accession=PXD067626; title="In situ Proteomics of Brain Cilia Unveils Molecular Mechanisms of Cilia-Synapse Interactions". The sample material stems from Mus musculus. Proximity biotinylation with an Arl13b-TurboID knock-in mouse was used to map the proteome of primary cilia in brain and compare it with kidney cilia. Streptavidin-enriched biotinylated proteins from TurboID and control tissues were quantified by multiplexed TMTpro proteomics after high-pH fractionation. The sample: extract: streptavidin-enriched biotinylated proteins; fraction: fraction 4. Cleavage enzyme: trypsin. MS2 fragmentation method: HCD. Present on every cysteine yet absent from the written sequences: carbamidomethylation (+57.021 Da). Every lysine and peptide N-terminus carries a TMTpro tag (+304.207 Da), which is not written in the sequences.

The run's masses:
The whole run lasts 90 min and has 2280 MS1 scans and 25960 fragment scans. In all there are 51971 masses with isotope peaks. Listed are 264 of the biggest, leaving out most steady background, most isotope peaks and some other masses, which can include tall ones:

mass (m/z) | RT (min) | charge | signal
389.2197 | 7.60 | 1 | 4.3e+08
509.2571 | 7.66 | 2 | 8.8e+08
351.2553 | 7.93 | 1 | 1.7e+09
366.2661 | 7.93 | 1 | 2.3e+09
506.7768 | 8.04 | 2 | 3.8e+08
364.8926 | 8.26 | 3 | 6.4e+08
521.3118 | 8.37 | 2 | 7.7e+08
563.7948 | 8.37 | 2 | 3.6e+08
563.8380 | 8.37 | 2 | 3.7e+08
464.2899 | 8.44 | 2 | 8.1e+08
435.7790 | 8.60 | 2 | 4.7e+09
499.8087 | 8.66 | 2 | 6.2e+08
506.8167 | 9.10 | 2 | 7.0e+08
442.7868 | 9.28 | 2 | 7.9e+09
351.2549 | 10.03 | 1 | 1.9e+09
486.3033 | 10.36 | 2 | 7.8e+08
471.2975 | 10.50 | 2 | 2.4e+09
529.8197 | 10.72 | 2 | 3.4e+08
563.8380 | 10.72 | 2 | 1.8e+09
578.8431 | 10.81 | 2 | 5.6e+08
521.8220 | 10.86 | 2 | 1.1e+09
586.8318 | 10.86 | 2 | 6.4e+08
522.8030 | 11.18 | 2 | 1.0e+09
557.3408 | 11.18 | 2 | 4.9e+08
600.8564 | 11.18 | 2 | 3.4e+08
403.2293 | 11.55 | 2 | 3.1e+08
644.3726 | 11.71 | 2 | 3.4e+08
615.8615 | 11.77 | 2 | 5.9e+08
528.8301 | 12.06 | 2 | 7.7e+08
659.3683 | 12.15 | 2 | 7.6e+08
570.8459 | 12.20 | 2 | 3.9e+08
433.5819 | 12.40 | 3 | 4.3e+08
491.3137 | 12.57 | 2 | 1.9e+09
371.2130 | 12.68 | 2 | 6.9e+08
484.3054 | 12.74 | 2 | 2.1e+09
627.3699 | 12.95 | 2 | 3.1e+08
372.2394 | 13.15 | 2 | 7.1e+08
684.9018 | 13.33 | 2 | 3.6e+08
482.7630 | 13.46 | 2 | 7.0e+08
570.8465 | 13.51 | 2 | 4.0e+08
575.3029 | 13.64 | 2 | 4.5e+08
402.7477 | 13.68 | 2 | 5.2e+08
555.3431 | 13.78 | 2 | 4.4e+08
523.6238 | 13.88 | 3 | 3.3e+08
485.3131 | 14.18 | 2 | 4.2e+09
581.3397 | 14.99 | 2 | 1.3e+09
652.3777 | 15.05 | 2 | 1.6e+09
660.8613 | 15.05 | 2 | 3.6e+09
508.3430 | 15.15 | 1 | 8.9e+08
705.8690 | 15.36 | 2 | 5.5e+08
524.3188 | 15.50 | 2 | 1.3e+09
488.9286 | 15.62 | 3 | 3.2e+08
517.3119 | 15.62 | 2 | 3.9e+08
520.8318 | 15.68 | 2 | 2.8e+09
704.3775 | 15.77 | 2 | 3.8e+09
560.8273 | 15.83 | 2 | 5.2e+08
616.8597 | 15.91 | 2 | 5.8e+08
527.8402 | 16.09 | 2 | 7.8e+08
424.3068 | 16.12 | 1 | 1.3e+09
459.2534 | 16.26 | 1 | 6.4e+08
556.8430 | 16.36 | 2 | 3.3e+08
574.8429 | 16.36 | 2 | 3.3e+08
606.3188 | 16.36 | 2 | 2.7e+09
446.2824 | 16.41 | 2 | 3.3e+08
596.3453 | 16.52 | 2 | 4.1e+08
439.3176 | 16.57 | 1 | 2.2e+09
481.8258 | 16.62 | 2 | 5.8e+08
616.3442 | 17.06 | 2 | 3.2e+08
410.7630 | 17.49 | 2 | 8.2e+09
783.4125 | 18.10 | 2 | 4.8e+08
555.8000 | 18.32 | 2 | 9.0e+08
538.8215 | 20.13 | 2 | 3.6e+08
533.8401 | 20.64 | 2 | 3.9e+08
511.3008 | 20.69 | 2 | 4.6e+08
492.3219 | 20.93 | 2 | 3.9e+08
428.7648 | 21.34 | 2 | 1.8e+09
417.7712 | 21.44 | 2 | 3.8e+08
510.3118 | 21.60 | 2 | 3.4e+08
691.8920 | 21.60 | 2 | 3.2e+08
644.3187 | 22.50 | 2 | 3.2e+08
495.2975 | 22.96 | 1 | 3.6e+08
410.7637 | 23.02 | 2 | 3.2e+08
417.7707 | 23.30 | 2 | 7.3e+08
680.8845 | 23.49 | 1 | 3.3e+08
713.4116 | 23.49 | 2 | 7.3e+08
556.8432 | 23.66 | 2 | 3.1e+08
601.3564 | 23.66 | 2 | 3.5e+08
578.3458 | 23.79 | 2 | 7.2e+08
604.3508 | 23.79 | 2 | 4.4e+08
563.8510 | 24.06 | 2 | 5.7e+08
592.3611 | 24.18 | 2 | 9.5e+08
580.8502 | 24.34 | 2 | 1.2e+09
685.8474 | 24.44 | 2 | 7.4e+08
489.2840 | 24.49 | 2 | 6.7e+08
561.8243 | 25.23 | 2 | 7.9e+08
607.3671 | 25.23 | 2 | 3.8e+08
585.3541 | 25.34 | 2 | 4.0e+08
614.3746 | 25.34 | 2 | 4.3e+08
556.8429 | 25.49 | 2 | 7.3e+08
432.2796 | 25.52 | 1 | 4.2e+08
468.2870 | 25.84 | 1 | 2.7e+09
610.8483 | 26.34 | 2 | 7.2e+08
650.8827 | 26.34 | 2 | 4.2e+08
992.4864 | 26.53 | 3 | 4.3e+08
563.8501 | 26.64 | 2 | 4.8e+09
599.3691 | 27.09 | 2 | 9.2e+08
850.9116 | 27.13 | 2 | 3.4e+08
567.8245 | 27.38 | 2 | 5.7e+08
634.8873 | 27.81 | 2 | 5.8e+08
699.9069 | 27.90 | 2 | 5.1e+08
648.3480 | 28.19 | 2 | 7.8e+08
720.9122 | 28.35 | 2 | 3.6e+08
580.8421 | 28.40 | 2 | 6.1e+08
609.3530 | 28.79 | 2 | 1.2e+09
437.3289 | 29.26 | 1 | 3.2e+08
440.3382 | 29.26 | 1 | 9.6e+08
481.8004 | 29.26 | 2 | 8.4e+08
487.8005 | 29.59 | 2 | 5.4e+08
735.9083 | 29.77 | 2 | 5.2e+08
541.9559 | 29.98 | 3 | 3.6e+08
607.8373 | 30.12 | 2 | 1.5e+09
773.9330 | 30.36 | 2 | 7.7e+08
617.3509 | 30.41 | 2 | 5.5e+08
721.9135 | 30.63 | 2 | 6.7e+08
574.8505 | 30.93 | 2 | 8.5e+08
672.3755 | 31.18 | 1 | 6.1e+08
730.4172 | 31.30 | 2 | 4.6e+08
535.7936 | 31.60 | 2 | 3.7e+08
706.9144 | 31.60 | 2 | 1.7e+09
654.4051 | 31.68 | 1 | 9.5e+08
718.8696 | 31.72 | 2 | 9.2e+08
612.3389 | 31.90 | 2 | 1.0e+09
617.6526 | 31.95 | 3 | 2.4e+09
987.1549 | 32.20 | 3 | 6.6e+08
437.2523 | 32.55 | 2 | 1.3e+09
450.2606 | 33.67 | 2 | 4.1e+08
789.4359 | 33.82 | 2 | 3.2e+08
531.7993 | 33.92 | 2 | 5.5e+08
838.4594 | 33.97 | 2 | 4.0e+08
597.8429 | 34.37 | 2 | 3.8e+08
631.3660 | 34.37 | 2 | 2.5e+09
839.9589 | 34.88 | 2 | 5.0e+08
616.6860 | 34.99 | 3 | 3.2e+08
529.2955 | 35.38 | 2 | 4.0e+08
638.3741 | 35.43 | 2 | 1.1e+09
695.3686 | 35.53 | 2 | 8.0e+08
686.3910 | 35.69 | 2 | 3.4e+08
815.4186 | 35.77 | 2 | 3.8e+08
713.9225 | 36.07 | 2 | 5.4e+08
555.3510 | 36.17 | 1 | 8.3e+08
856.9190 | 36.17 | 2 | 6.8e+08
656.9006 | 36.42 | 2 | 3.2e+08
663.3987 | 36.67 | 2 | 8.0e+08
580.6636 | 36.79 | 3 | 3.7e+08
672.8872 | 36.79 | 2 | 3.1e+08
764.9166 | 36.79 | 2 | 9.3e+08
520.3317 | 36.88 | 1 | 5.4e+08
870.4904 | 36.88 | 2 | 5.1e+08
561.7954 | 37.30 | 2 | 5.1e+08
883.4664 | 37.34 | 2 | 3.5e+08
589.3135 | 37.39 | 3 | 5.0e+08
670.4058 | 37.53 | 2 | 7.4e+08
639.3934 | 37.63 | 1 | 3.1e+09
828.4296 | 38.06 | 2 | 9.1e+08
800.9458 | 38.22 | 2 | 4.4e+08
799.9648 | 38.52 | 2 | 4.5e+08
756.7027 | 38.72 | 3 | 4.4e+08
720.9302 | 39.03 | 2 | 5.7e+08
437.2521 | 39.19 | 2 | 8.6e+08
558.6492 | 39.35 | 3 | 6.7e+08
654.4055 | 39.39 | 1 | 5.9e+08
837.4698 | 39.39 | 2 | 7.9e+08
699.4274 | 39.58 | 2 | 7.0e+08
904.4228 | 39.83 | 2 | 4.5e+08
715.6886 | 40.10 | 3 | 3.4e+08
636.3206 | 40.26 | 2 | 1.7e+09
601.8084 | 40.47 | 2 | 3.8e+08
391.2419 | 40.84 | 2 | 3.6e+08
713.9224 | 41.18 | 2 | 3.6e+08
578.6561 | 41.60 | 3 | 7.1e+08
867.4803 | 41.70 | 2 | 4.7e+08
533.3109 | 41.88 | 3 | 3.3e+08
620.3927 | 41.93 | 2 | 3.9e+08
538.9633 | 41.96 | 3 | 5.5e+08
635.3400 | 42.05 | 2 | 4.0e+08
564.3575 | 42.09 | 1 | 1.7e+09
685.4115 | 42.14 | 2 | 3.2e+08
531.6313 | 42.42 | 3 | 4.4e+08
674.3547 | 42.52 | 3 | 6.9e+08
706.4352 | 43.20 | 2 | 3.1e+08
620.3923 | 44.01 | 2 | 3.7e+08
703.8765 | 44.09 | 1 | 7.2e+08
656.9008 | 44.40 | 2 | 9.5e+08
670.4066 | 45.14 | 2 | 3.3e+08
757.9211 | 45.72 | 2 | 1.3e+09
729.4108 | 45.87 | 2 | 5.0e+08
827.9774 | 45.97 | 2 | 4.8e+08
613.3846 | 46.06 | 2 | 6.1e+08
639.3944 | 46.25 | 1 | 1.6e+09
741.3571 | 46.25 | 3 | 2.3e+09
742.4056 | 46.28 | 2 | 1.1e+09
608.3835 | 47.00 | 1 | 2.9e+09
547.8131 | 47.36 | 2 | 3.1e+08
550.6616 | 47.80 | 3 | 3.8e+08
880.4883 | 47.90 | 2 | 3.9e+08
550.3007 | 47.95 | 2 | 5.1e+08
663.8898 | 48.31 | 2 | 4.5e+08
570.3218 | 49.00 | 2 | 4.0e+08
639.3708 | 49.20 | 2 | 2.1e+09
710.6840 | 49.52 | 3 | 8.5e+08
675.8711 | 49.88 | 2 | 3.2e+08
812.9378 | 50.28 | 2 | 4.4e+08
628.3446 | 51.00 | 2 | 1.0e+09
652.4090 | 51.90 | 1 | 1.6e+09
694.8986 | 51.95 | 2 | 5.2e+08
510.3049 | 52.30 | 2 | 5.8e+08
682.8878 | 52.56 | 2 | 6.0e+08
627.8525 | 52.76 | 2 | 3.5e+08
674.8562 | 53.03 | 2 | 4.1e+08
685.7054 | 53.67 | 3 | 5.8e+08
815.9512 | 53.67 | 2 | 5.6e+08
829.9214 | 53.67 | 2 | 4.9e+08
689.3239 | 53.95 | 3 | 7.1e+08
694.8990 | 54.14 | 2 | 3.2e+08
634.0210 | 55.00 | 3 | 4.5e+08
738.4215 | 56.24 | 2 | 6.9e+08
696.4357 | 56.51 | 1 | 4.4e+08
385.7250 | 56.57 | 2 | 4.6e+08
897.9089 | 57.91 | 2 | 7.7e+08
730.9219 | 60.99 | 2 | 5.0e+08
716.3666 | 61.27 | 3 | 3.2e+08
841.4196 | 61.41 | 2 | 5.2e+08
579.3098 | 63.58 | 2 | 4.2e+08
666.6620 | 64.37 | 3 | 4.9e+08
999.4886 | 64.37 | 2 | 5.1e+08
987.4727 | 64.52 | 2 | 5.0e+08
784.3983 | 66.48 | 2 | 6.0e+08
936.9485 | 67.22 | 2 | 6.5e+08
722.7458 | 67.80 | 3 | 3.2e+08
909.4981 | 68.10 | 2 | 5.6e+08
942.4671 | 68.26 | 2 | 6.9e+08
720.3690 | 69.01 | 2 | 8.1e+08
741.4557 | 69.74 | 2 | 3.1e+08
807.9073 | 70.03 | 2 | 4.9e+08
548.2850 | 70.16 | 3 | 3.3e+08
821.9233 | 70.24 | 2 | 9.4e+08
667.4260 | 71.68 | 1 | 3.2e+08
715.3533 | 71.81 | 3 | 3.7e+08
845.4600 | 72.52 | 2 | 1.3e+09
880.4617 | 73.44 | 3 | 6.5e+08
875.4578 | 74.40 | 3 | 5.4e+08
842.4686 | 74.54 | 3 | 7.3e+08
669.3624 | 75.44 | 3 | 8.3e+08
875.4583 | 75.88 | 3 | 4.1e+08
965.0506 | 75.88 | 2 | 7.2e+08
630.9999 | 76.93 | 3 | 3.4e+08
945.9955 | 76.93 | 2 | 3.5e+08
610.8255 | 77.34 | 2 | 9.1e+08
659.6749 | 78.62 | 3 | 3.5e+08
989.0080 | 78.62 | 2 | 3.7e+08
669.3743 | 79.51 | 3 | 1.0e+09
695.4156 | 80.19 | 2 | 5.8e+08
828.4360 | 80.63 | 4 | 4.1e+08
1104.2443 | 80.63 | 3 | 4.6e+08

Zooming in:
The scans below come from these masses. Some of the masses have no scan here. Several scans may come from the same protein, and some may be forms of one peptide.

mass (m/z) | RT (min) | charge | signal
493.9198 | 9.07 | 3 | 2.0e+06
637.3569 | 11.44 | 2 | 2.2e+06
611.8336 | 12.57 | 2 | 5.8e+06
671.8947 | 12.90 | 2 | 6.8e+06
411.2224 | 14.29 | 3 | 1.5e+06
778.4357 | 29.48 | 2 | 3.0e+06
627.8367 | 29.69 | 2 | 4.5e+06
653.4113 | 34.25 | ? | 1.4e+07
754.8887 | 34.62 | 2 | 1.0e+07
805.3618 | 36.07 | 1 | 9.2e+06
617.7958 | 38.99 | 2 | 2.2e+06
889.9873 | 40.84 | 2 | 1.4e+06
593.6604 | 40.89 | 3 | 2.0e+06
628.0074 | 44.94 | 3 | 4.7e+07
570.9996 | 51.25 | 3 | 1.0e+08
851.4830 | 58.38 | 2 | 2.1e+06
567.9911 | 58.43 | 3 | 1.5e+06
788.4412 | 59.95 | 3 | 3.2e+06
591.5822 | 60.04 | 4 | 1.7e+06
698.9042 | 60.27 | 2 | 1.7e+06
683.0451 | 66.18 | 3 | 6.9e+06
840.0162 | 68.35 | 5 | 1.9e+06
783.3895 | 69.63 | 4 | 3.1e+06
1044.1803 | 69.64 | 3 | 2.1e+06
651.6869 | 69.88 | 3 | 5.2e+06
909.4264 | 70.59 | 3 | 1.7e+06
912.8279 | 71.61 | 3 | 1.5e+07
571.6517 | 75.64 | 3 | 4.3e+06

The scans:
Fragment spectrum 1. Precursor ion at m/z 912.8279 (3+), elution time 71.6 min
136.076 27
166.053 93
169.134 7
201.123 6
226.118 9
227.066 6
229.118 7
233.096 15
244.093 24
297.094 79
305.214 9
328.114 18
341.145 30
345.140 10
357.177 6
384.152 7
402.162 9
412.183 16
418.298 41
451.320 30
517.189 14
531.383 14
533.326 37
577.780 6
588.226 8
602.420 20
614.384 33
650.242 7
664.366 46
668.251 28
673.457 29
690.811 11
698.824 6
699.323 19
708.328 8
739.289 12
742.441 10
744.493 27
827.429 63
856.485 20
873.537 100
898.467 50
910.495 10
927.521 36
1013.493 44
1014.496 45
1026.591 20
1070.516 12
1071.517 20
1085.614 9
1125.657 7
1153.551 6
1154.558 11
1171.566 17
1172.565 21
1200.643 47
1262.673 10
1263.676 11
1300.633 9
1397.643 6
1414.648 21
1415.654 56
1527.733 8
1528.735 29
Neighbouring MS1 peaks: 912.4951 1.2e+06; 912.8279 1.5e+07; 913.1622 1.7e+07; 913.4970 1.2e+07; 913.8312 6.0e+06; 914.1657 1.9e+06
Interpretation: LLAAAEPDDPQDAVVANQYK
Conf.: confident
Matched peaks: 136.076 -> Imm-Y; 305.214 -> tag ion; 328.114 -> PDD internal; 341.145 -> DPQ internal; 412.183 -> PQDA internal; 418.298 -> b1; 451.320 -> y1; 531.383 -> b2; 602.420 -> b3; 614.384 -> y2; 668.251 -> PDDPQD internal; 673.457 -> b4; 742.441 -> y3; 744.493 -> b5; 856.485 -> y4; 873.537 -> b6; 910.495 -> y5-NH3; 927.521 -> y5; 1026.591 -> y6; 1085.614 -> b8; 1125.657 -> y7; 1200.643 -> b9

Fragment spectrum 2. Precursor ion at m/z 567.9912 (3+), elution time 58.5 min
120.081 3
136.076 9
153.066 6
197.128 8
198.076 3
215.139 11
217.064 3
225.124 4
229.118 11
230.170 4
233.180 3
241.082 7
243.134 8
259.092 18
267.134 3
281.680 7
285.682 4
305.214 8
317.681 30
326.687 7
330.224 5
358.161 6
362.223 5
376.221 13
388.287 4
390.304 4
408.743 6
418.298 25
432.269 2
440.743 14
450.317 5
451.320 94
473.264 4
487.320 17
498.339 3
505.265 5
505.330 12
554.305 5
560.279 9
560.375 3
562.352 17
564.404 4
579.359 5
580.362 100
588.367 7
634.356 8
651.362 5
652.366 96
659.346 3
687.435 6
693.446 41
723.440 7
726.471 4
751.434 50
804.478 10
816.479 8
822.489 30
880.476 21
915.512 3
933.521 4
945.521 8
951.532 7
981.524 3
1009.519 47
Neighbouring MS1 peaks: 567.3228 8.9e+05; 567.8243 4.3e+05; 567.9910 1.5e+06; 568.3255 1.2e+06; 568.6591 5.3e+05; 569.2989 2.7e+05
Interpretation: ISM(ox)VEELEK
Conf.: confident
Matched peaks: 215.139 -> EL-CO internal; 225.124 -> EL-H2O internal; 229.118 -> VE internal; 241.082 -> EE-H2O internal; 243.134 -> EL internal; 259.092 -> EE internal; 281.680 -> y2-H2O++; 305.214 -> tag ion; 358.161 -> VEE internal; 390.304 -> a1; 418.298 -> b1; 451.320 -> y1; 487.320 -> b2-H2O; 505.330 -> b2; 562.352 -> y2-H2O; 580.362 -> y2; 588.367 -> b3-CH4SO; 634.356 -> b3-H2O; 652.366 -> b3; 687.435 -> b4-CH4SO; 693.446 -> y3; 723.440 -> a4; 751.434 -> b4; 804.478 -> y4-H2O; 816.479 -> b5-CH4SO; 822.489 -> y4; 880.476 -> b5; 933.521 -> y5-H2O; 945.521 -> b6-CH4SO; 951.532 -> y5; 981.524 -> a6; 1009.519 -> b6

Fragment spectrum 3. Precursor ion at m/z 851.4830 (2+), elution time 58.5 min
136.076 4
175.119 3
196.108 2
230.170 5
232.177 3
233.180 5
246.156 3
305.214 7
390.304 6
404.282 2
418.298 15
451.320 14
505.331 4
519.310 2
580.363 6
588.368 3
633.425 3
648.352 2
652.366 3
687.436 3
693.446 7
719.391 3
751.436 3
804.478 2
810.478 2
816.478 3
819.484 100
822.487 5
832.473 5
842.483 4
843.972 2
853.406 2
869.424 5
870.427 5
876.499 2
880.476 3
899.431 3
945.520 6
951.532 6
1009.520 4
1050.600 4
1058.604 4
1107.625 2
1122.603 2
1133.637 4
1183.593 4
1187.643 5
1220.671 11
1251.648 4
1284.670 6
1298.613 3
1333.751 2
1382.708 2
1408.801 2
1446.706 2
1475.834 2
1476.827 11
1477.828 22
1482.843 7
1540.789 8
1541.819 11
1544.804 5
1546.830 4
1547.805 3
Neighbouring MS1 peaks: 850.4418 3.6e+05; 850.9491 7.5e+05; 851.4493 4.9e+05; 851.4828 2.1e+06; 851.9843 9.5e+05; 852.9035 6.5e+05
Same neutral mass as scan 2, at another charge and at about the same time. Recurring here: that scan's b4, b5, b6, y1, y2, y3, y4 and y5.
Interpretation: ISM(ox)VEELEK
Conf.: confident
Matched peaks: 305.214 -> tag ion; 390.304 -> a1; 418.298 -> b1; 451.320 -> y1; 505.331 -> b2; 580.363 -> y2; 588.368 -> b3-CH4SO; 652.366 -> b3; 687.436 -> b4-CH4SO; 693.446 -> y3; 751.436 -> b4; 804.478 -> y4-H2O; 816.478 -> b5-CH4SO; 819.484 -> precursor-CH4SO++; 822.487 -> y4; 842.483 -> precursor-H2O++; 880.476 -> b5; 945.520 -> b6-CH4SO; 951.532 -> y5; 1009.520 -> b6; 1050.600 -> y6; 1058.604 -> b7-CH4SO; 1122.603 -> b7; 1133.637 -> y7-CH4SO; 1187.643 -> b8-CH4SO; 1220.671 -> y8-CH4SO; 1251.648 -> b8; 1284.670 -> y8

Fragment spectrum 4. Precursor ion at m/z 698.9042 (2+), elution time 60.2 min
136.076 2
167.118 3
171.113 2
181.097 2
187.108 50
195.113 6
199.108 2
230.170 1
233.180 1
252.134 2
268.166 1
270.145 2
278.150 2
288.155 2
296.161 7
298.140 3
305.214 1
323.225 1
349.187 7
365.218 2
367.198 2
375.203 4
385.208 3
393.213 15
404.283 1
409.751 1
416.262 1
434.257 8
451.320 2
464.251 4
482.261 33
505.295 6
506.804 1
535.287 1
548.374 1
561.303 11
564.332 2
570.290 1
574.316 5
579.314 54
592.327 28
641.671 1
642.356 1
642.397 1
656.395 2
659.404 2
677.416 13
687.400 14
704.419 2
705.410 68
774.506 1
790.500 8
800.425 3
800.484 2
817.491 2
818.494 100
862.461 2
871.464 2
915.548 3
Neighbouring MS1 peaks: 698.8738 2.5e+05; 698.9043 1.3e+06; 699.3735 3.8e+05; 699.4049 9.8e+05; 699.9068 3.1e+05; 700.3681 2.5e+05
Interpretation: EASIIPPPTPA
Conf.: confident
Matched peaks: 167.118 -> PP-CO internal; 171.113 -> PT-CO internal; 181.097 -> PT-H2O internal; 187.108 -> y2; 195.113 -> PP internal; 199.108 -> PT internal; 270.145 -> y3-H2O; 278.150 -> PPT-H2O internal; 288.155 -> y3; 296.161 -> PPT internal; 305.214 -> tag ion; 367.198 -> y4-H2O; 385.208 -> y4; 393.213 -> PPPT internal; 434.257 -> b1; 464.251 -> y5-H2O; 482.261 -> y5; 505.295 -> b2; 561.303 -> y6-H2O; 564.332 -> a3; 574.316 -> b3-H2O; 579.314 -> y6; 592.327 -> b3; 677.416 -> a4; 687.400 -> b4-H2O; 705.410 -> b4; 790.500 -> a5; 800.484 -> b5-H2O; 818.494 -> b5; 915.548 -> b6

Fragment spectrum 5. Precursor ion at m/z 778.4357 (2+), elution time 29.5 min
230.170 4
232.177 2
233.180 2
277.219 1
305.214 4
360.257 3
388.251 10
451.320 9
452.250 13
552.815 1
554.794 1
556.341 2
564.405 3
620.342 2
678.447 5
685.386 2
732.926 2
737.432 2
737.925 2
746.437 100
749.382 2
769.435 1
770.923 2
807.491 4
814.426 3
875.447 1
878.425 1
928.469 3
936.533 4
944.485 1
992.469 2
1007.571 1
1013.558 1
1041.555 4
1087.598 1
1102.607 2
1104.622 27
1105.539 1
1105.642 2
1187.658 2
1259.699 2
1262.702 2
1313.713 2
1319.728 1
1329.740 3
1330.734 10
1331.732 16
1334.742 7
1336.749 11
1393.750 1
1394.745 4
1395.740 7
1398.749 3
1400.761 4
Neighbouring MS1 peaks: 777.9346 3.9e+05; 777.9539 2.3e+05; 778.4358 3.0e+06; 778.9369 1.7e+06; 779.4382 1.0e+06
Interpretation: M(ox)PAEENLK
Conf.: confident
Matched peaks: 305.214 -> tag ion; 451.320 -> y1; 452.250 -> b1; 552.815 -> y7++; 556.341 -> b3-CH4SO; 564.405 -> y2; 620.342 -> b3; 678.447 -> y3; 685.386 -> b4-CH4SO; 746.437 -> precursor-CH4SO++; 749.382 -> b4; 769.435 -> precursor-H2O++; 807.491 -> y4; 814.426 -> b5-CH4SO; 878.425 -> b5; 928.469 -> b6-CH4SO; 936.533 -> y5; 992.469 -> b6; 1007.571 -> y6; 1041.555 -> b7-CH4SO; 1087.598 -> y7-NH3; 1104.622 -> y7

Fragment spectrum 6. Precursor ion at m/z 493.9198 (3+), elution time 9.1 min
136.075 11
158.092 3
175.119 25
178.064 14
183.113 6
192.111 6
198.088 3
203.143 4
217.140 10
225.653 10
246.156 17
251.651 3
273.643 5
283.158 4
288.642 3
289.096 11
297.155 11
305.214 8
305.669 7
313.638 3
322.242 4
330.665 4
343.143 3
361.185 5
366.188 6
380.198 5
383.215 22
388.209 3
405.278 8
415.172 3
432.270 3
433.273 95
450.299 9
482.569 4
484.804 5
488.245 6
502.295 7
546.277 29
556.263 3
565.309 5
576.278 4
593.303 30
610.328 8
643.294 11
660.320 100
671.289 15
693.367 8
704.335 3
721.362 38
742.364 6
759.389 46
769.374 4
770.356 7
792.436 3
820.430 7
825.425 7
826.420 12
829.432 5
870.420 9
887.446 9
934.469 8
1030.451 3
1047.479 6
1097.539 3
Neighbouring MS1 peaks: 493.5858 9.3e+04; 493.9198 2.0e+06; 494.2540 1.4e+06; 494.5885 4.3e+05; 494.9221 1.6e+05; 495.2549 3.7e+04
Interpretation: QCQVNYHAR
Conf.: confident
Matched peaks: 136.075 -> Imm-Y; 158.092 -> y1-NH3; 175.119 -> y1; 192.111 -> y3++; 246.156 -> y2; 273.643 -> y4++; 289.096 -> CQ internal; 305.214 -> tag ion; 330.665 -> y5++; 366.188 -> y3-NH3; 380.198 -> y6++; 383.215 -> y3; 405.278 -> a1; 415.172 -> NYH internal; 433.273 -> b1; 488.245 -> precursor-NH3+++; 546.277 -> y4; 565.309 -> a2; 576.278 -> b2-NH3; 593.303 -> b2; 643.294 -> y5-NH3; 660.320 -> y5; 693.367 -> a3; 704.335 -> b3-NH3; 721.362 -> b3; 742.364 -> y6-NH3; 759.389 -> y6; 792.436 -> a4; 820.430 -> b4; 870.420 -> y7-NH3; 887.446 -> y7; 934.469 -> b5; 1030.451 -> y8-NH3; 1047.479 -> y8; 1097.539 -> b6

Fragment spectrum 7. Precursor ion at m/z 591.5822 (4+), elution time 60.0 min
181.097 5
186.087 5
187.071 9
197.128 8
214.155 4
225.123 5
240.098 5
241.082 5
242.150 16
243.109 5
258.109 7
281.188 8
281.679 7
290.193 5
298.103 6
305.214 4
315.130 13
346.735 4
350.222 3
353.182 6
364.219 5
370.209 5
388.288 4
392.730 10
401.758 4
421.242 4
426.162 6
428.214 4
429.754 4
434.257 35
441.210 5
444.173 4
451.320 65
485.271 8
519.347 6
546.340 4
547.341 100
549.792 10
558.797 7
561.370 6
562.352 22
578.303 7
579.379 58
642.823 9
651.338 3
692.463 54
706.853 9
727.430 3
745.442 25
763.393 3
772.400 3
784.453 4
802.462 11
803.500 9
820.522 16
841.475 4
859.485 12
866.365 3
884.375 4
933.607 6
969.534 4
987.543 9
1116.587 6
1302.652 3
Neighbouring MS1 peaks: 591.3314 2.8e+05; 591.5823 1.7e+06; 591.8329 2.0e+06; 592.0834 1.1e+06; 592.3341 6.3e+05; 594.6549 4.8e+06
Interpretation: ELPTGGQEGEQLQLQK
Conf.: confident
Matched peaks: 186.087 -> GQ internal; 187.071 -> EG internal; 214.155 -> QL-CO internal; 240.098 -> QE-H2O internal; 242.150 -> QL internal; 243.109 -> GGQ internal; 258.109 -> QE internal; 281.679 -> y2-NH3++; 290.193 -> y2++; 305.214 -> tag ion; 315.130 -> GQE internal; 346.735 -> y3++; 370.209 -> QLQ internal; 428.214 -> GEQL internal; 434.257 -> b1; 441.210 -> PTGGQ internal; 444.173 -> QEGE internal; 451.320 -> y1; 519.347 -> a2; 547.341 -> b2; 561.370 -> y2-H2O; 562.352 -> y2-NH3; 579.379 -> y2; 692.463 -> y3; 727.430 -> b4-H2O; 745.442 -> b4; 784.453 -> b5-H2O; 802.462 -> b5; 803.500 -> y4-NH3; 820.522 -> y4; 841.475 -> b6-H2O; 859.485 -> b6; 933.607 -> y5; 969.534 -> b7-H2O; 987.543 -> b7; 1116.587 -> b8; 1302.652 -> b10

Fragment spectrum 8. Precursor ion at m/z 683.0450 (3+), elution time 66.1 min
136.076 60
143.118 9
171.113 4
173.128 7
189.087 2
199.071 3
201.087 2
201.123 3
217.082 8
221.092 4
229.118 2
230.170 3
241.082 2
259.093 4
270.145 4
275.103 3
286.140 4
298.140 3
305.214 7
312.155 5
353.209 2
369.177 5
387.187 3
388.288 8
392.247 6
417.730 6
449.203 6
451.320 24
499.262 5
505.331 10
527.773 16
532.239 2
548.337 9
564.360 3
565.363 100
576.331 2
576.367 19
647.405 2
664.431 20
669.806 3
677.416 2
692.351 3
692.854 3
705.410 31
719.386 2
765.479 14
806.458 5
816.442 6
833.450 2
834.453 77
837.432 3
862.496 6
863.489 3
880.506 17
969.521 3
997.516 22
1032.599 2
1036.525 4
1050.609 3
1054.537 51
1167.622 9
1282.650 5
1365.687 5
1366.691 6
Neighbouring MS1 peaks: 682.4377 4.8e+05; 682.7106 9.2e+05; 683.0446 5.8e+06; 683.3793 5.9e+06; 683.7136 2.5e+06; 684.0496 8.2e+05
Interpretation: SLAEEYGLDTVNK
Conf.: confident
Matched peaks: 136.076 -> Imm-Y; 143.118 -> GL-CO internal; 171.113 -> GL internal; 173.128 -> TV-CO internal; 189.087 -> DT-CO internal; 199.071 -> DT-H2O internal; 201.087 -> AE internal; 201.123 -> TV internal; 217.082 -> DT internal; 221.092 -> YG internal; 229.118 -> LD internal; 241.082 -> EE-H2O internal; 259.093 -> EE internal; 286.140 -> GLD internal; 305.214 -> tag ion; 387.187 -> GLDT internal; 392.247 -> b1; 449.203 -> YGLD internal; 451.320 -> y1; 505.331 -> b2; 548.337 -> y2-NH3; 565.363 -> y2; 576.367 -> b3; 647.405 -> y3-NH3; 664.431 -> y3; 677.416 -> a4; 705.410 -> b4; 765.479 -> y4; 806.458 -> a5; 816.442 -> b5-H2O; 834.453 -> b5; 862.496 -> y5-H2O; 880.506 -> y5; 969.521 -> a6; 997.516 -> b6; 1032.599 -> y7-H2O; 1036.525 -> b7-H2O; 1050.609 -> y7; 1054.537 -> b7; 1167.622 -> b8; 1282.650 -> b9; 1365.687 -> b10-H2O; 1366.691 -> b10-H2O M+1

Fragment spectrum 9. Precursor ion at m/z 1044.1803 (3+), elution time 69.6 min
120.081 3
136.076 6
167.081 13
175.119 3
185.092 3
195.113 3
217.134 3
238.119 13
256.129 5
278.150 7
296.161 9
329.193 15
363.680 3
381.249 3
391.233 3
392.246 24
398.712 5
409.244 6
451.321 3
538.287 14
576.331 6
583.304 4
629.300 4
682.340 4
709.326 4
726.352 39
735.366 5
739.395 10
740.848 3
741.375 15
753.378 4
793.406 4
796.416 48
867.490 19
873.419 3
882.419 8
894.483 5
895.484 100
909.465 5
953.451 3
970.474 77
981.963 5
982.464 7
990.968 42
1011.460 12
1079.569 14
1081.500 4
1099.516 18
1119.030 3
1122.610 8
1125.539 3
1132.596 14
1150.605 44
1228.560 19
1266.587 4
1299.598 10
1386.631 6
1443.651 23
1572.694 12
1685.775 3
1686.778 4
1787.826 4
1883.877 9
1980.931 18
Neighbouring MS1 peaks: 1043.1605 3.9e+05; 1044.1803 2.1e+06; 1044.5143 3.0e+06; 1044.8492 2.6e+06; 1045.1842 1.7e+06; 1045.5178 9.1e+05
Interpretation: SPSYGVPSAPPTLEGSAEEPFPGGGEGPR
Conf.: confident
Matched peaks: 120.081 -> Imm-F; 136.076 -> Imm-Y; 167.081 -> PS-H2O internal; 175.119 -> y1; 185.092 -> PS internal; 195.113 -> PP internal; 238.119 -> PSA-H2O internal; 256.129 -> PSA internal; 278.150 -> PPT-H2O internal; 296.161 -> PPT internal; 329.193 -> y3; 363.680 -> y8++; 392.246 -> b1; 409.244 -> PPTL internal; 538.287 -> PPTLE internal; 576.331 -> b3; 629.300 -> y7; 709.326 -> y8-NH3; 726.352 -> y8; 739.395 -> b4; 796.416 -> b5; 867.490 -> a6; 873.419 -> y9; 895.484 -> b6; 953.451 -> y10-NH3; 970.474 -> y10; 981.963 -> y20-H2O++; 982.464 -> y20-NH3++; 990.968 -> y20++; 1079.569 -> b8; 1081.500 -> y11-H2O; 1099.516 -> y11; 1122.610 -> a9; 1132.596 -> b9-H2O; 1150.605 -> b9; 1228.560 -> y12; 1299.598 -> y13; 1386.631 -> y14; 1443.651 -> y15; 1572.694 -> y16; 1685.775 -> y17; 1686.778 -> y17 M+1; 1883.877 -> y19; 1980.931 -> y20

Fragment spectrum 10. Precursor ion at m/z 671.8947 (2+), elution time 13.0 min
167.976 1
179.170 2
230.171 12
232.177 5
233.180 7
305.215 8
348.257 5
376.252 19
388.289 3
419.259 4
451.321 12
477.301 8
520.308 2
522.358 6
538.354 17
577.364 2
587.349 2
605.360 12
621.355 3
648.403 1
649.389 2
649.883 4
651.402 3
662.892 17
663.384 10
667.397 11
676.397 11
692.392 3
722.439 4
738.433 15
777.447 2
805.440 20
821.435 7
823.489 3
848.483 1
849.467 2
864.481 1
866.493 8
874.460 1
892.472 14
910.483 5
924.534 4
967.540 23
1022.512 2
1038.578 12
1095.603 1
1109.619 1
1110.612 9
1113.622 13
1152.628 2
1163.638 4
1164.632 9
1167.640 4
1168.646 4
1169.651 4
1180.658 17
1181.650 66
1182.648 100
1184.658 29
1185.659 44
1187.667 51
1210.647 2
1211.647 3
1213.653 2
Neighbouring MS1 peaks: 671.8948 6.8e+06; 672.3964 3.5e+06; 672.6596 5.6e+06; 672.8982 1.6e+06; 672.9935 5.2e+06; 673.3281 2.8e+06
Interpretation: NTTAEAK
Conf.: fairly confident
Matched peaks: 305.215 -> tag ion; 419.259 -> b1; 451.321 -> y1; 520.308 -> b2; 522.358 -> y2; 621.355 -> b3; 651.402 -> y3; 662.892 -> precursor-H2O++; 663.384 -> precursor-NH3++; 692.392 -> b4; 722.439 -> y4; 821.435 -> b5; 823.489 -> y5; 864.481 -> a6; 874.460 -> b6-H2O; 892.472 -> b6; 924.534 -> y6

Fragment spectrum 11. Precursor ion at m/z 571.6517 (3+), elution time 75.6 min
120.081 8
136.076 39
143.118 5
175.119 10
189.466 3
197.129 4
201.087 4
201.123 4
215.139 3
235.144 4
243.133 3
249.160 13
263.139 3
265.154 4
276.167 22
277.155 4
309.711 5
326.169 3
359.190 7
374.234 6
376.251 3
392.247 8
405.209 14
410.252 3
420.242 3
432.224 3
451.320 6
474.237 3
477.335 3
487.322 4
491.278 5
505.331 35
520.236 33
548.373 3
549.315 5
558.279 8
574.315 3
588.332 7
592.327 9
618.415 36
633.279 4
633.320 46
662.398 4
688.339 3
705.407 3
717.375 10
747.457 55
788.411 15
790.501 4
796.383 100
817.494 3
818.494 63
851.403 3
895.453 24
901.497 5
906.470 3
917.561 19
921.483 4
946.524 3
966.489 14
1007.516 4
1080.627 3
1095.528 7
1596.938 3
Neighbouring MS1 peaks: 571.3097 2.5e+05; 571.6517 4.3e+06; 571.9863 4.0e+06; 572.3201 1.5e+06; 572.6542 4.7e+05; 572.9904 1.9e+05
Interpretation: SLLEAVYIDETR
Conf.: confident
Matched peaks: 136.076 -> Imm-Y; 175.119 -> y1; 201.087 -> EA internal; 215.139 -> LE-CO internal; 235.144 -> VY-CO internal; 243.133 -> LE internal; 249.160 -> YI-CO internal; 263.139 -> VY internal; 276.167 -> y2; 277.155 -> YI internal; 392.247 -> b1; 405.209 -> y3; 477.335 -> a2; 487.322 -> b2-H2O; 505.331 -> b2; 520.236 -> y4; 618.415 -> b3; 633.320 -> y5; 747.457 -> b4; 790.501 -> a5; 796.383 -> y6; 818.494 -> b5; 895.453 -> y7; 917.561 -> b6; 966.489 -> y8; 1080.627 -> b7; 1095.528 -> y9

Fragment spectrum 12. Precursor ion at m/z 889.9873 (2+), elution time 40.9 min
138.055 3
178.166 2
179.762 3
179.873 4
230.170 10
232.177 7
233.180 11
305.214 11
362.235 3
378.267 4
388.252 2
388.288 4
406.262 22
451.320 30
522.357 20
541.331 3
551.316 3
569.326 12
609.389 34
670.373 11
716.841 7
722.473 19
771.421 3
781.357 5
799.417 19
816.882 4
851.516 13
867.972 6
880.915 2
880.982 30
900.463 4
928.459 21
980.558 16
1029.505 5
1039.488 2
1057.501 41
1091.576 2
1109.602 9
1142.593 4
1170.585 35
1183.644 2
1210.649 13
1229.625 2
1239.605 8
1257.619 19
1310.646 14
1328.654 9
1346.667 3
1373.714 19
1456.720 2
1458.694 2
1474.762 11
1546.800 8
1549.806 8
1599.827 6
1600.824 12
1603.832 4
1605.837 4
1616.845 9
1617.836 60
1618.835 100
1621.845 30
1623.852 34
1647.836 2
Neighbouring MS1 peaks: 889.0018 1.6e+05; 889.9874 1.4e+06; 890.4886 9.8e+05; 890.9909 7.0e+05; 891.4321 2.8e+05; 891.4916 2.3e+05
Interpretation: TYTEEELSAK
Conf.: confident
Matched peaks: 305.214 -> tag ion; 378.267 -> a1; 406.262 -> b1; 451.320 -> y1; 522.357 -> y2; 541.331 -> a2; 551.316 -> b2-H2O; 569.326 -> b2; 609.389 -> y3; 670.373 -> b3; 722.473 -> y4; 771.421 -> a4; 799.417 -> b4; 851.516 -> y5; 880.982 -> precursor-H2O++; 900.463 -> a5; 928.459 -> b5; 980.558 -> y6; 1029.505 -> a6; 1039.488 -> b6-H2O; 1057.501 -> b6; 1109.602 -> y7; 1142.593 -> a7; 1170.585 -> b7; 1210.649 -> y8; 1229.625 -> a8; 1239.605 -> b8-H2O; 1257.619 -> b8; 1310.646 -> b9-H2O; 1328.654 -> b9; 1373.714 -> y9

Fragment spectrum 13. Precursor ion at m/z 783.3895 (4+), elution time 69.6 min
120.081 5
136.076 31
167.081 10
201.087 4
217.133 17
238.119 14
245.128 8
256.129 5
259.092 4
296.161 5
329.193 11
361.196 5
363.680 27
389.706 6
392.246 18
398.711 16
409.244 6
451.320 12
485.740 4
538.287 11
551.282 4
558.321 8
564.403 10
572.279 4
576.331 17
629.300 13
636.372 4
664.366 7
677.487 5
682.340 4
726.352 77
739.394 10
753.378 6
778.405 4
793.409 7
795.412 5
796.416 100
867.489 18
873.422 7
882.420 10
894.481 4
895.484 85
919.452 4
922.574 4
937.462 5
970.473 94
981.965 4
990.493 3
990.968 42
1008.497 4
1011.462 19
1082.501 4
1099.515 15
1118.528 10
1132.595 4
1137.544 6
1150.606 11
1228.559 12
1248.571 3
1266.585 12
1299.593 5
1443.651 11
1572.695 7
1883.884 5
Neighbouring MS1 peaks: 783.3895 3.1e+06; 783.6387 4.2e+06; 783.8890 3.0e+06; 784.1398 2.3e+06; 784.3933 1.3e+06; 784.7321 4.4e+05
Same neutral mass as scan 9, at another charge and at about the same time. Shared peaks include scan 9's y10, y11, y12, y13, y15, y16, y19 and y20++.
Interpretation: SPSYGVPSAPPTLEGSAEEPFPGGGEGPR
Conf.: confident
Matched peaks: 120.081 -> Imm-F; 136.076 -> Imm-Y; 201.087 -> AE internal; 217.133 -> PF-CO internal; 238.119 -> PSA-H2O internal; 245.128 -> PF internal; 256.129 -> PSA internal; 259.092 -> EE internal; 296.161 -> PPT internal; 329.193 -> y3; 363.680 -> y8++; 392.246 -> b1; 409.244 -> PPTL internal; 485.740 -> y10++; 538.287 -> PPTLE internal; 551.282 -> PSAPPT internal; 558.321 -> b3-H2O; 572.279 -> y6; 576.331 -> b3; 629.300 -> y7; 726.352 -> y8; 739.394 -> b4; 778.405 -> b5-H2O; 796.416 -> b5; 867.489 -> a6; 873.422 -> y9; 895.484 -> b6; 970.473 -> y10; 981.965 -> y20-H2O++; 990.968 -> y20++; 1099.515 -> y11; 1118.528 -> y23++; 1132.595 -> b9-H2O; 1150.606 -> b9; 1228.559 -> y12; 1299.593 -> y13; 1443.651 -> y15; 1572.695 -> y16; 1883.884 -> y19

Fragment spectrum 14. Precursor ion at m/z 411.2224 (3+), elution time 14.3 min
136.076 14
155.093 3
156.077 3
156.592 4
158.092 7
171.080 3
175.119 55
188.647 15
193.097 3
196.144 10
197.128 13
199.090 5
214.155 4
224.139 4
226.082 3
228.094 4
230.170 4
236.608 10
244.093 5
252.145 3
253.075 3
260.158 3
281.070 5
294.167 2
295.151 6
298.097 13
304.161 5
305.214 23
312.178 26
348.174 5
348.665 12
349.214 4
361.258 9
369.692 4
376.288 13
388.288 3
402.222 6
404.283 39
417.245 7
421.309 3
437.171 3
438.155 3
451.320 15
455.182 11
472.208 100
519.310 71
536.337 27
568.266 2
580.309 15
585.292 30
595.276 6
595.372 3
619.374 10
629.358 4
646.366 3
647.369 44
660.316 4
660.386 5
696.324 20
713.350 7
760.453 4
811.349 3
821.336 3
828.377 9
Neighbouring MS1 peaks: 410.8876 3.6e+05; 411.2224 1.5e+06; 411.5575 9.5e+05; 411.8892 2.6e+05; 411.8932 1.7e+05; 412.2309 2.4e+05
Interpretation: VDQICHR
Conf.: confident
Matched peaks: 156.592 -> y2++; 158.092 -> y1-NH3; 175.119 -> y1; 228.094 -> y3-NH3++; 236.608 -> y3++; 244.093 -> DQ internal; 294.167 -> y2-H2O; 295.151 -> y2-NH3; 298.097 -> CH internal; 305.214 -> tag ion; 312.178 -> y2; 348.665 -> y5-NH3++; 376.288 -> a1; 404.283 -> b1; 455.182 -> y3-NH3; 472.208 -> y3; 519.310 -> b2; 568.266 -> y4-NH3; 585.292 -> y4; 619.374 -> a3; 629.358 -> b3-H2O; 647.369 -> b3; 696.324 -> y5-NH3; 713.350 -> y5; 760.453 -> b4; 811.349 -> y6-NH3; 828.377 -> y6

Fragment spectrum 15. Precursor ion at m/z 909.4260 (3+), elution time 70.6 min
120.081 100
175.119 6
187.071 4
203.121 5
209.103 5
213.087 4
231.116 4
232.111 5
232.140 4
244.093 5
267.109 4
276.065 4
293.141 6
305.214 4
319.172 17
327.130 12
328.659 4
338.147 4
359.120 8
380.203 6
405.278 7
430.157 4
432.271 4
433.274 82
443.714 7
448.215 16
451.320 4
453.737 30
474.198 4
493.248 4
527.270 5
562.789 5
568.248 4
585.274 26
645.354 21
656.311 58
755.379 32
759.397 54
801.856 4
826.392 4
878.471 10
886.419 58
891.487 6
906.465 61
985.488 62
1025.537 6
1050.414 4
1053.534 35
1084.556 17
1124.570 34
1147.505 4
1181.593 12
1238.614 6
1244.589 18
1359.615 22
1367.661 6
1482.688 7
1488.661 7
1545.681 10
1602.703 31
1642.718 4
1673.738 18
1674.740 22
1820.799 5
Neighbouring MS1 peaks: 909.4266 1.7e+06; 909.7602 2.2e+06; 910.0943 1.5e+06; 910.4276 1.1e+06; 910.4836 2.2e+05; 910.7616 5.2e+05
Interpretation: QPDNFFAGGEDCVVMVAHESGR
Conf.: confident
Matched peaks: 120.081 -> Imm-F; 175.119 -> y1; 187.071 -> GE internal; 203.121 -> VM-CO internal; 209.103 -> AH internal; 213.087 -> PD internal; 231.116 -> VM internal; 232.140 -> y2; 244.093 -> GGE internal; 267.109 -> HE internal; 276.065 -> DC internal; 293.141 -> y5++; 305.214 -> tag ion; 319.172 -> y3; 327.130 -> PDN internal; 328.659 -> y6++; 338.147 -> AHE internal; 359.120 -> GGED internal; 405.278 -> a1; 433.274 -> b1; 443.714 -> y8++; 448.215 -> y4; 474.198 -> PDNF internal; 493.248 -> y9++; 568.248 -> y5-NH3; 585.274 -> y5; 645.354 -> b3; 656.311 -> y6; 755.379 -> y7; 759.397 -> b4; 801.856 -> y15++; 878.471 -> a5; 886.419 -> y8; 906.465 -> b5; 985.488 -> y9; 1025.537 -> a6; 1053.534 -> b6; 1084.556 -> y10; 1124.570 -> b7; 1147.505 -> y21++; 1181.593 -> b8; 1238.614 -> b9; 1244.589 -> y11; 1359.615 -> y12; 1367.661 -> b10; 1482.688 -> b11; 1488.661 -> y13; 1545.681 -> y14; 1602.703 -> y15; 1642.718 -> b12; 1673.738 -> y16; 1674.740 -> y16 M+1; 1820.799 -> y17

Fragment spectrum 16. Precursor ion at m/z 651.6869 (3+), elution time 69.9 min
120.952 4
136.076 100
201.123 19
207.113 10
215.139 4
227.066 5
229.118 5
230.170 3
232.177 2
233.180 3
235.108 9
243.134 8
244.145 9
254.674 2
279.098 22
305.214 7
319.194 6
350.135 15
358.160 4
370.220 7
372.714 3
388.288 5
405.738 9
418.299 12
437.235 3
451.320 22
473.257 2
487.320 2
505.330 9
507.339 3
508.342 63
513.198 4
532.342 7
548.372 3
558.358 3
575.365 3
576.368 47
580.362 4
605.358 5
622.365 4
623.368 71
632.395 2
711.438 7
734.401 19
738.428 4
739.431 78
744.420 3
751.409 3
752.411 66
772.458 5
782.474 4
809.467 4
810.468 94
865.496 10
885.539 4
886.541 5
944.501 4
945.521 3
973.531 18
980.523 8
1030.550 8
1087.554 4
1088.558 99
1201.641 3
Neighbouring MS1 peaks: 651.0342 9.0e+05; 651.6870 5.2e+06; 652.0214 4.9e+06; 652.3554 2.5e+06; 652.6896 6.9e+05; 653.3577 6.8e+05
Interpretation: LSAYAYDIEDGK
Conf.: confident
Matched peaks: 136.076 -> Imm-Y; 201.123 -> DI-CO internal; 207.113 -> AY-CO internal; 215.139 -> IE-CO internal; 229.118 -> DI internal; 235.108 -> AY internal; 243.134 -> IE internal; 254.674 -> y2++; 279.098 -> YD internal; 305.214 -> tag ion; 350.135 -> AYD internal; 358.160 -> DIE internal; 418.299 -> b1; 451.320 -> y1; 487.320 -> b2-H2O; 505.330 -> b2; 508.342 -> y2; 513.198 -> YAYD internal; 548.372 -> a3; 558.358 -> b3-H2O; 576.368 -> b3; 605.358 -> y3-H2O; 623.368 -> y3; 711.438 -> a4; 734.401 -> y4-H2O; 739.431 -> b4; 752.411 -> y4; 782.474 -> a5; 810.468 -> b5; 865.496 -> y5; 973.531 -> b6; 980.523 -> y6; 1088.558 -> b7; 1201.641 -> b8

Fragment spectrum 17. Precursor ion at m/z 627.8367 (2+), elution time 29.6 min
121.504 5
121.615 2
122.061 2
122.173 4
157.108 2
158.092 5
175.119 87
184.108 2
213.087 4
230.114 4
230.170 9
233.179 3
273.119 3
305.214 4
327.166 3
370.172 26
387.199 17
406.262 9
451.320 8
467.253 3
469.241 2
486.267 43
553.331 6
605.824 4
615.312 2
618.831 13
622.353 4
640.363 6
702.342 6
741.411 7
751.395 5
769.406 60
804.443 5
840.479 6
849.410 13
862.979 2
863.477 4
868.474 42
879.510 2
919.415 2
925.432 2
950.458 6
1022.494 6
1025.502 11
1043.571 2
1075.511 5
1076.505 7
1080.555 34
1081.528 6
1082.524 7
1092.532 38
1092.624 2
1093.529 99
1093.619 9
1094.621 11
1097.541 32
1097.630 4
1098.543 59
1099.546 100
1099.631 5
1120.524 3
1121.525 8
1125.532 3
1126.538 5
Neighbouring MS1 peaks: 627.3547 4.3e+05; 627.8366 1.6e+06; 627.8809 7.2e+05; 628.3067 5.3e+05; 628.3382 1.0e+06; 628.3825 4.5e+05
Interpretation: TFSEVPDR
Conf.: confident
Matched peaks: 157.108 -> y1-H2O; 158.092 -> y1-NH3; 175.119 -> y1; 213.087 -> PD internal; 273.119 -> y2-NH3; 305.214 -> tag ion; 370.172 -> y3-NH3; 387.199 -> y3; 406.262 -> b1; 469.241 -> y4-NH3; 486.267 -> y4; 553.331 -> b2; 615.312 -> y5; 618.831 -> precursor-H2O++; 622.353 -> b3-H2O; 640.363 -> b3; 702.342 -> y6; 741.411 -> a4; 751.395 -> b4-H2O; 769.406 -> b4; 840.479 -> a5; 849.410 -> y7; 868.474 -> b5; 1080.555 -> b7

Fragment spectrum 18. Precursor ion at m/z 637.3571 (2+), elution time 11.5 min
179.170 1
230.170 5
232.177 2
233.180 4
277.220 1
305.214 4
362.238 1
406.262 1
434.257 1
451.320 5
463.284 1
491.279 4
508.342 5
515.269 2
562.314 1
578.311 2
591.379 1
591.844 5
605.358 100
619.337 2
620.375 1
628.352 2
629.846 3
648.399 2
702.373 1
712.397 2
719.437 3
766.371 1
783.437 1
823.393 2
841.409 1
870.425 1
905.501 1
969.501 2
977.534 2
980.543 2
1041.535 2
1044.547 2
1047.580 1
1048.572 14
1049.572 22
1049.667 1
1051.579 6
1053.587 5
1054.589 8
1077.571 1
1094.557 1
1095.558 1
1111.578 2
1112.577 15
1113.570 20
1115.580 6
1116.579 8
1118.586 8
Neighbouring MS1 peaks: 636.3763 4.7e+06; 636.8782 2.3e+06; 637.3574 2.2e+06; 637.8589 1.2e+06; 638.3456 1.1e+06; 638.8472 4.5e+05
Interpretation: GEAGM(ox)GK
Conf.: fairly confident
Matched peaks: 305.214 -> tag ion; 362.238 -> b1; 451.320 -> y1; 463.284 -> a2; 491.279 -> b2; 508.342 -> y2; 562.314 -> b3; 591.379 -> y3-CH4SO; 605.358 -> precursor-CH4SO++; 619.337 -> b4; 628.352 -> precursor-H2O++; 648.399 -> y4-CH4SO; 702.373 -> b5-CH4SO; 712.397 -> y4; 719.437 -> y5-CH4SO; 766.371 -> b5; 783.437 -> y5; 823.393 -> b6

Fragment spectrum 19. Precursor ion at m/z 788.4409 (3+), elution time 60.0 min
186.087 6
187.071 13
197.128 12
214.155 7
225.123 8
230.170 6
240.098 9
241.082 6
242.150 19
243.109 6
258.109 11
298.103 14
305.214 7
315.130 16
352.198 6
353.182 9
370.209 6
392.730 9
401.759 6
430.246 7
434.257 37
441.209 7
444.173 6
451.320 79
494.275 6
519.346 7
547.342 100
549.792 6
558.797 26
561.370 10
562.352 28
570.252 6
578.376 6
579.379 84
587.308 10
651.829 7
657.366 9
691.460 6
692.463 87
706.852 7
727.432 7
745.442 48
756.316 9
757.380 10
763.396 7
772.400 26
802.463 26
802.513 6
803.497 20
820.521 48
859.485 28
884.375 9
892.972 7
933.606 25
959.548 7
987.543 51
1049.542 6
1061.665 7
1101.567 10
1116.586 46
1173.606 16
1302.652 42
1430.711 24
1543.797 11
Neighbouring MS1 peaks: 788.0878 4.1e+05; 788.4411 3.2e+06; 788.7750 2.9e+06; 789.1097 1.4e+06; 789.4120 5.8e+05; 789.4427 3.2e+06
Same neutral mass as scan 7, in a different charge state and at about the same time. Shared peaks include scan 7's b7, b8, b10, y1, y2, y3, y4 and y5.
Interpretation: ELPTGGQEGEQLQLQK
Conf.: confident
Matched peaks: 186.087 -> GQ internal; 187.071 -> EG internal; 214.155 -> QL-CO internal; 240.098 -> QE-H2O internal; 242.150 -> QL internal; 243.109 -> GGQ internal; 258.109 -> QE internal; 305.214 -> tag ion; 315.130 -> GQE internal; 370.209 -> QLQ internal; 434.257 -> b1; 441.209 -> PTGGQ internal; 444.173 -> QEGE internal; 451.320 -> y1; 519.346 -> a2; 547.342 -> b2; 561.370 -> y2-H2O; 562.352 -> y2-NH3; 570.252 -> PTGGQE internal; 579.379 -> y2; 692.463 -> y3; 727.432 -> b4-H2O; 745.442 -> b4; 802.463 -> b5; 802.513 -> y4-H2O; 803.497 -> y4-NH3; 820.521 -> y4; 859.485 -> b6; 933.606 -> y5; 959.548 -> a7; 987.543 -> b7; 1061.665 -> y6; 1116.586 -> b8; 1173.606 -> b9; 1302.652 -> b10; 1430.711 -> b11; 1543.797 -> b12

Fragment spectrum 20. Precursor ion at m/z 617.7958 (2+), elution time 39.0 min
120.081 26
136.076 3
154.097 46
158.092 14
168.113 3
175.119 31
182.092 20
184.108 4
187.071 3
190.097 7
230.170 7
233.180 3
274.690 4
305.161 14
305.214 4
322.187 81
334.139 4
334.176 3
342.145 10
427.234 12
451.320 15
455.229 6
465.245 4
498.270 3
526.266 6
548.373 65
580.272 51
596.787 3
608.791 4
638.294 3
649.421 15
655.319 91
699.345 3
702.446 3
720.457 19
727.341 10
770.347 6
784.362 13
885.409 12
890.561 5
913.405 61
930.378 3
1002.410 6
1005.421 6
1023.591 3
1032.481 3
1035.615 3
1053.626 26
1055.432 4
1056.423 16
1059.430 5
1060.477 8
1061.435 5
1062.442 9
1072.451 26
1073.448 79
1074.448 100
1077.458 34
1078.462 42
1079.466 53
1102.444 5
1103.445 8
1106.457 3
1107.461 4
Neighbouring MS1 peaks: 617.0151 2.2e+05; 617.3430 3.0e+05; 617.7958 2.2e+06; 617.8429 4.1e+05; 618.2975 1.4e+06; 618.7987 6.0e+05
Interpretation: CDFGEFR
Conf.: confident
Matched peaks: 120.081 -> Imm-F; 158.092 -> y1-NH3; 175.119 -> y1; 305.161 -> y2-NH3; 305.214 -> tag ion; 322.187 -> y2; 334.139 -> FGE internal; 465.245 -> b1; 580.272 -> b2; 608.791 -> precursor-H2O++; 638.294 -> y5-NH3; 655.319 -> y5; 699.345 -> a3; 727.341 -> b3; 770.347 -> y6; 784.362 -> b4; 885.409 -> a5; 913.405 -> b5; 1032.481 -> a6; 1060.477 -> b6

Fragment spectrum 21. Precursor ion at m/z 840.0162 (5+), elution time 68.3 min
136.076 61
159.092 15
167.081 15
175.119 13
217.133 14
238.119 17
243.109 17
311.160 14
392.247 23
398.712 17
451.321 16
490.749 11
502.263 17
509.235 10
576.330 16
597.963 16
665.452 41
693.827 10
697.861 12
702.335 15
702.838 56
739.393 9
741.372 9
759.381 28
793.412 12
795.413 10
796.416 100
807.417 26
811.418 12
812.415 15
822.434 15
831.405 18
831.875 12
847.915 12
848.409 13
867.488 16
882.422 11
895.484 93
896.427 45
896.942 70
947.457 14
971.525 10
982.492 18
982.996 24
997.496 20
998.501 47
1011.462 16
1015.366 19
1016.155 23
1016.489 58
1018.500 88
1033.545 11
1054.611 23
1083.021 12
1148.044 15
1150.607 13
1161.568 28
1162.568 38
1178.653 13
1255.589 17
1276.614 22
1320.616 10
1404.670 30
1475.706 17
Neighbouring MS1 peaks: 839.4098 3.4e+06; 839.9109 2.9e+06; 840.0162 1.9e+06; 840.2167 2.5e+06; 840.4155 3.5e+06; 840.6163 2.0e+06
Relative to scan 13, this peptide measures about 1065.52 Da heavier. Shared peaks include scan 13's b1, b3, b4, b5, b6 and b9. Shifted by that mass, divided by the ion's charge: scan 13's y10++ to 1018.500 (y20++ here).
Interpretation: SPSYGVPSAPPTLEGSAEEPFPGGGEGPRPGPSSEQLNR
Conf.: fairly confident
Matched peaks: 136.076 -> Imm-Y; 175.119 -> y1; 392.247 -> b1; 576.330 -> b3; 597.963 -> y18+++; 697.861 -> y13++; 739.393 -> b4; 796.416 -> b5; 847.915 -> y17++; 848.409 -> y17++ M+1; 867.488 -> a6; 895.484 -> b6; 1016.155 -> y30+++; 1016.489 -> y30+++ M+1; 1018.500 -> y20++; 1083.021 -> y21++; 1150.607 -> b9

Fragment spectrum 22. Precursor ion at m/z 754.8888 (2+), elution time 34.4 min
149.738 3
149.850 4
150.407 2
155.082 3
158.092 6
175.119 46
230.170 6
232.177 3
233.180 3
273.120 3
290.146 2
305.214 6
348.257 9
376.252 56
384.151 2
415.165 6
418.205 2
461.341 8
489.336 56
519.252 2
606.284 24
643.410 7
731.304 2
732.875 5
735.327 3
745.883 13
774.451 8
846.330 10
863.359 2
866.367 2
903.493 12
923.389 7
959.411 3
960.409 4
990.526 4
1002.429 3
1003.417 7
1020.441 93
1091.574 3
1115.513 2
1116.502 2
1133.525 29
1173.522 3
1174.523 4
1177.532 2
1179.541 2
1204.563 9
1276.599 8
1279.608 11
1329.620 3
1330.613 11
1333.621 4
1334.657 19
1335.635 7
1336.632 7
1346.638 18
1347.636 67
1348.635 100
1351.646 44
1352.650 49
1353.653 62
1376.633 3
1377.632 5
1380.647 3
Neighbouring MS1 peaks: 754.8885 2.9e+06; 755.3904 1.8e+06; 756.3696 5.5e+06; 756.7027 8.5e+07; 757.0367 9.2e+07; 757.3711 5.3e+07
Interpretation: ALPGMESTQDR
Conf.: confident
Matched peaks: 155.082 -> PG internal; 158.092 -> y1-NH3; 175.119 -> y1; 273.120 -> y2-NH3; 290.146 -> y2; 305.214 -> tag ion; 348.257 -> a1; 376.252 -> b1; 415.165 -> PGME internal; 418.205 -> y3; 461.341 -> a2; 489.336 -> b2; 519.252 -> y4; 606.284 -> y5; 643.410 -> b4; 735.327 -> y6; 745.883 -> precursor-H2O++; 774.451 -> b5; 866.367 -> y7; 903.493 -> b6; 923.389 -> y8; 990.526 -> b7; 1002.429 -> y9-H2O; 1003.417 -> y9-NH3; 1020.441 -> y9; 1091.574 -> b8; 1115.513 -> y10-H2O; 1116.502 -> y10-NH3; 1133.525 -> y10; 1334.657 -> b10

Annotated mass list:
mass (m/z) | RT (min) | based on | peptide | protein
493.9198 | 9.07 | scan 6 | QCQVNYHAR | Slc25a46
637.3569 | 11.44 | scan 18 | GEAGM(ox)GK | Mical3
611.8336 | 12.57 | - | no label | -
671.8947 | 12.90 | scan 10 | NTTAEAK | Mical3
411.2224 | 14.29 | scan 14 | VDQICHR | Sae1
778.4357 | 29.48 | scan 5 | M(ox)PAEENLK | Snap47
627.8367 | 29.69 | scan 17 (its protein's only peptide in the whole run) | TFSEVPDR | Tmem119 (rests on one peptide)
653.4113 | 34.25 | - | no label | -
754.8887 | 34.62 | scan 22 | ALPGMESTQDR | Rab6a
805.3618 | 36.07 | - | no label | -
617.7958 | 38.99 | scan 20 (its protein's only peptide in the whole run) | CDFGEFR | Dgke (rests on one peptide)
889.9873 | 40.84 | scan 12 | TYTEEELSAK | Mical3
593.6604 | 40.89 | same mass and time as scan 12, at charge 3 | TYTEEELSAK | Mical3
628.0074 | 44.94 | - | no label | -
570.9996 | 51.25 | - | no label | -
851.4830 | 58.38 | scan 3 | ISM(ox)VEELEK | Kars1
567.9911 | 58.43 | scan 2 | ISM(ox)VEELEK | Kars1
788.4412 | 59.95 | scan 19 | ELPTGGQEGEQLQLQK | Snap47
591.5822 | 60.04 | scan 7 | ELPTGGQEGEQLQLQK | Snap47
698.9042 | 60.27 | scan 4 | EASIIPPPTPA | Mical3
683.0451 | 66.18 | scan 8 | SLAEEYGLDTVNK | Nae1
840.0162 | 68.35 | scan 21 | SPSYGVPSAPPTLEGSAEEPFPGGGEGPRPGPSSEQLNR | Slc25a46
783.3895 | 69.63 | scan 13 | SPSYGVPSAPPTLEGSAEEPFPGGGEGPR | Slc25a46
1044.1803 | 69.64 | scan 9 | SPSYGVPSAPPTLEGSAEEPFPGGGEGPR | Slc25a46
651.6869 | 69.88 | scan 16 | LSAYAYDIEDGK | Mical3
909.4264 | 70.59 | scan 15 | QPDNFFAGGEDCVVMVAHESGR | Ncan
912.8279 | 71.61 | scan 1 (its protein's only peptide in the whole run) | LLAAAEPDDPQDAVVANQYK | Ube2k (rests on one peptide)
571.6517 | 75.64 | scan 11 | SLLEAVYIDETR | Pde1b

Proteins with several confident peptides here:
- Scans 4, 10, 12, 16 and 18: 5 peptides of [F-actin]-monooxygenase MICAL3 (Mical3, Q8CJ19). These scans cover residues 253-259, 800-811, 1482-1492, 1809-1818 and 1872-1878 of its 1993 residues.
- Scans 5, 7 and 19: 2 peptides of Synaptosomal-associated protein 47 (Snap47, Q8R570). These scans cover residues 186-193 and 335-350 of its 413 residues.
- Scans 6, 9, 13 and 21: 3 peptides of Mitochondrial outer membrane protein SLC25A46 (Slc25a46, Q9CQS4). These scans cover residues 61-99 and 126-134 of its 418 residues.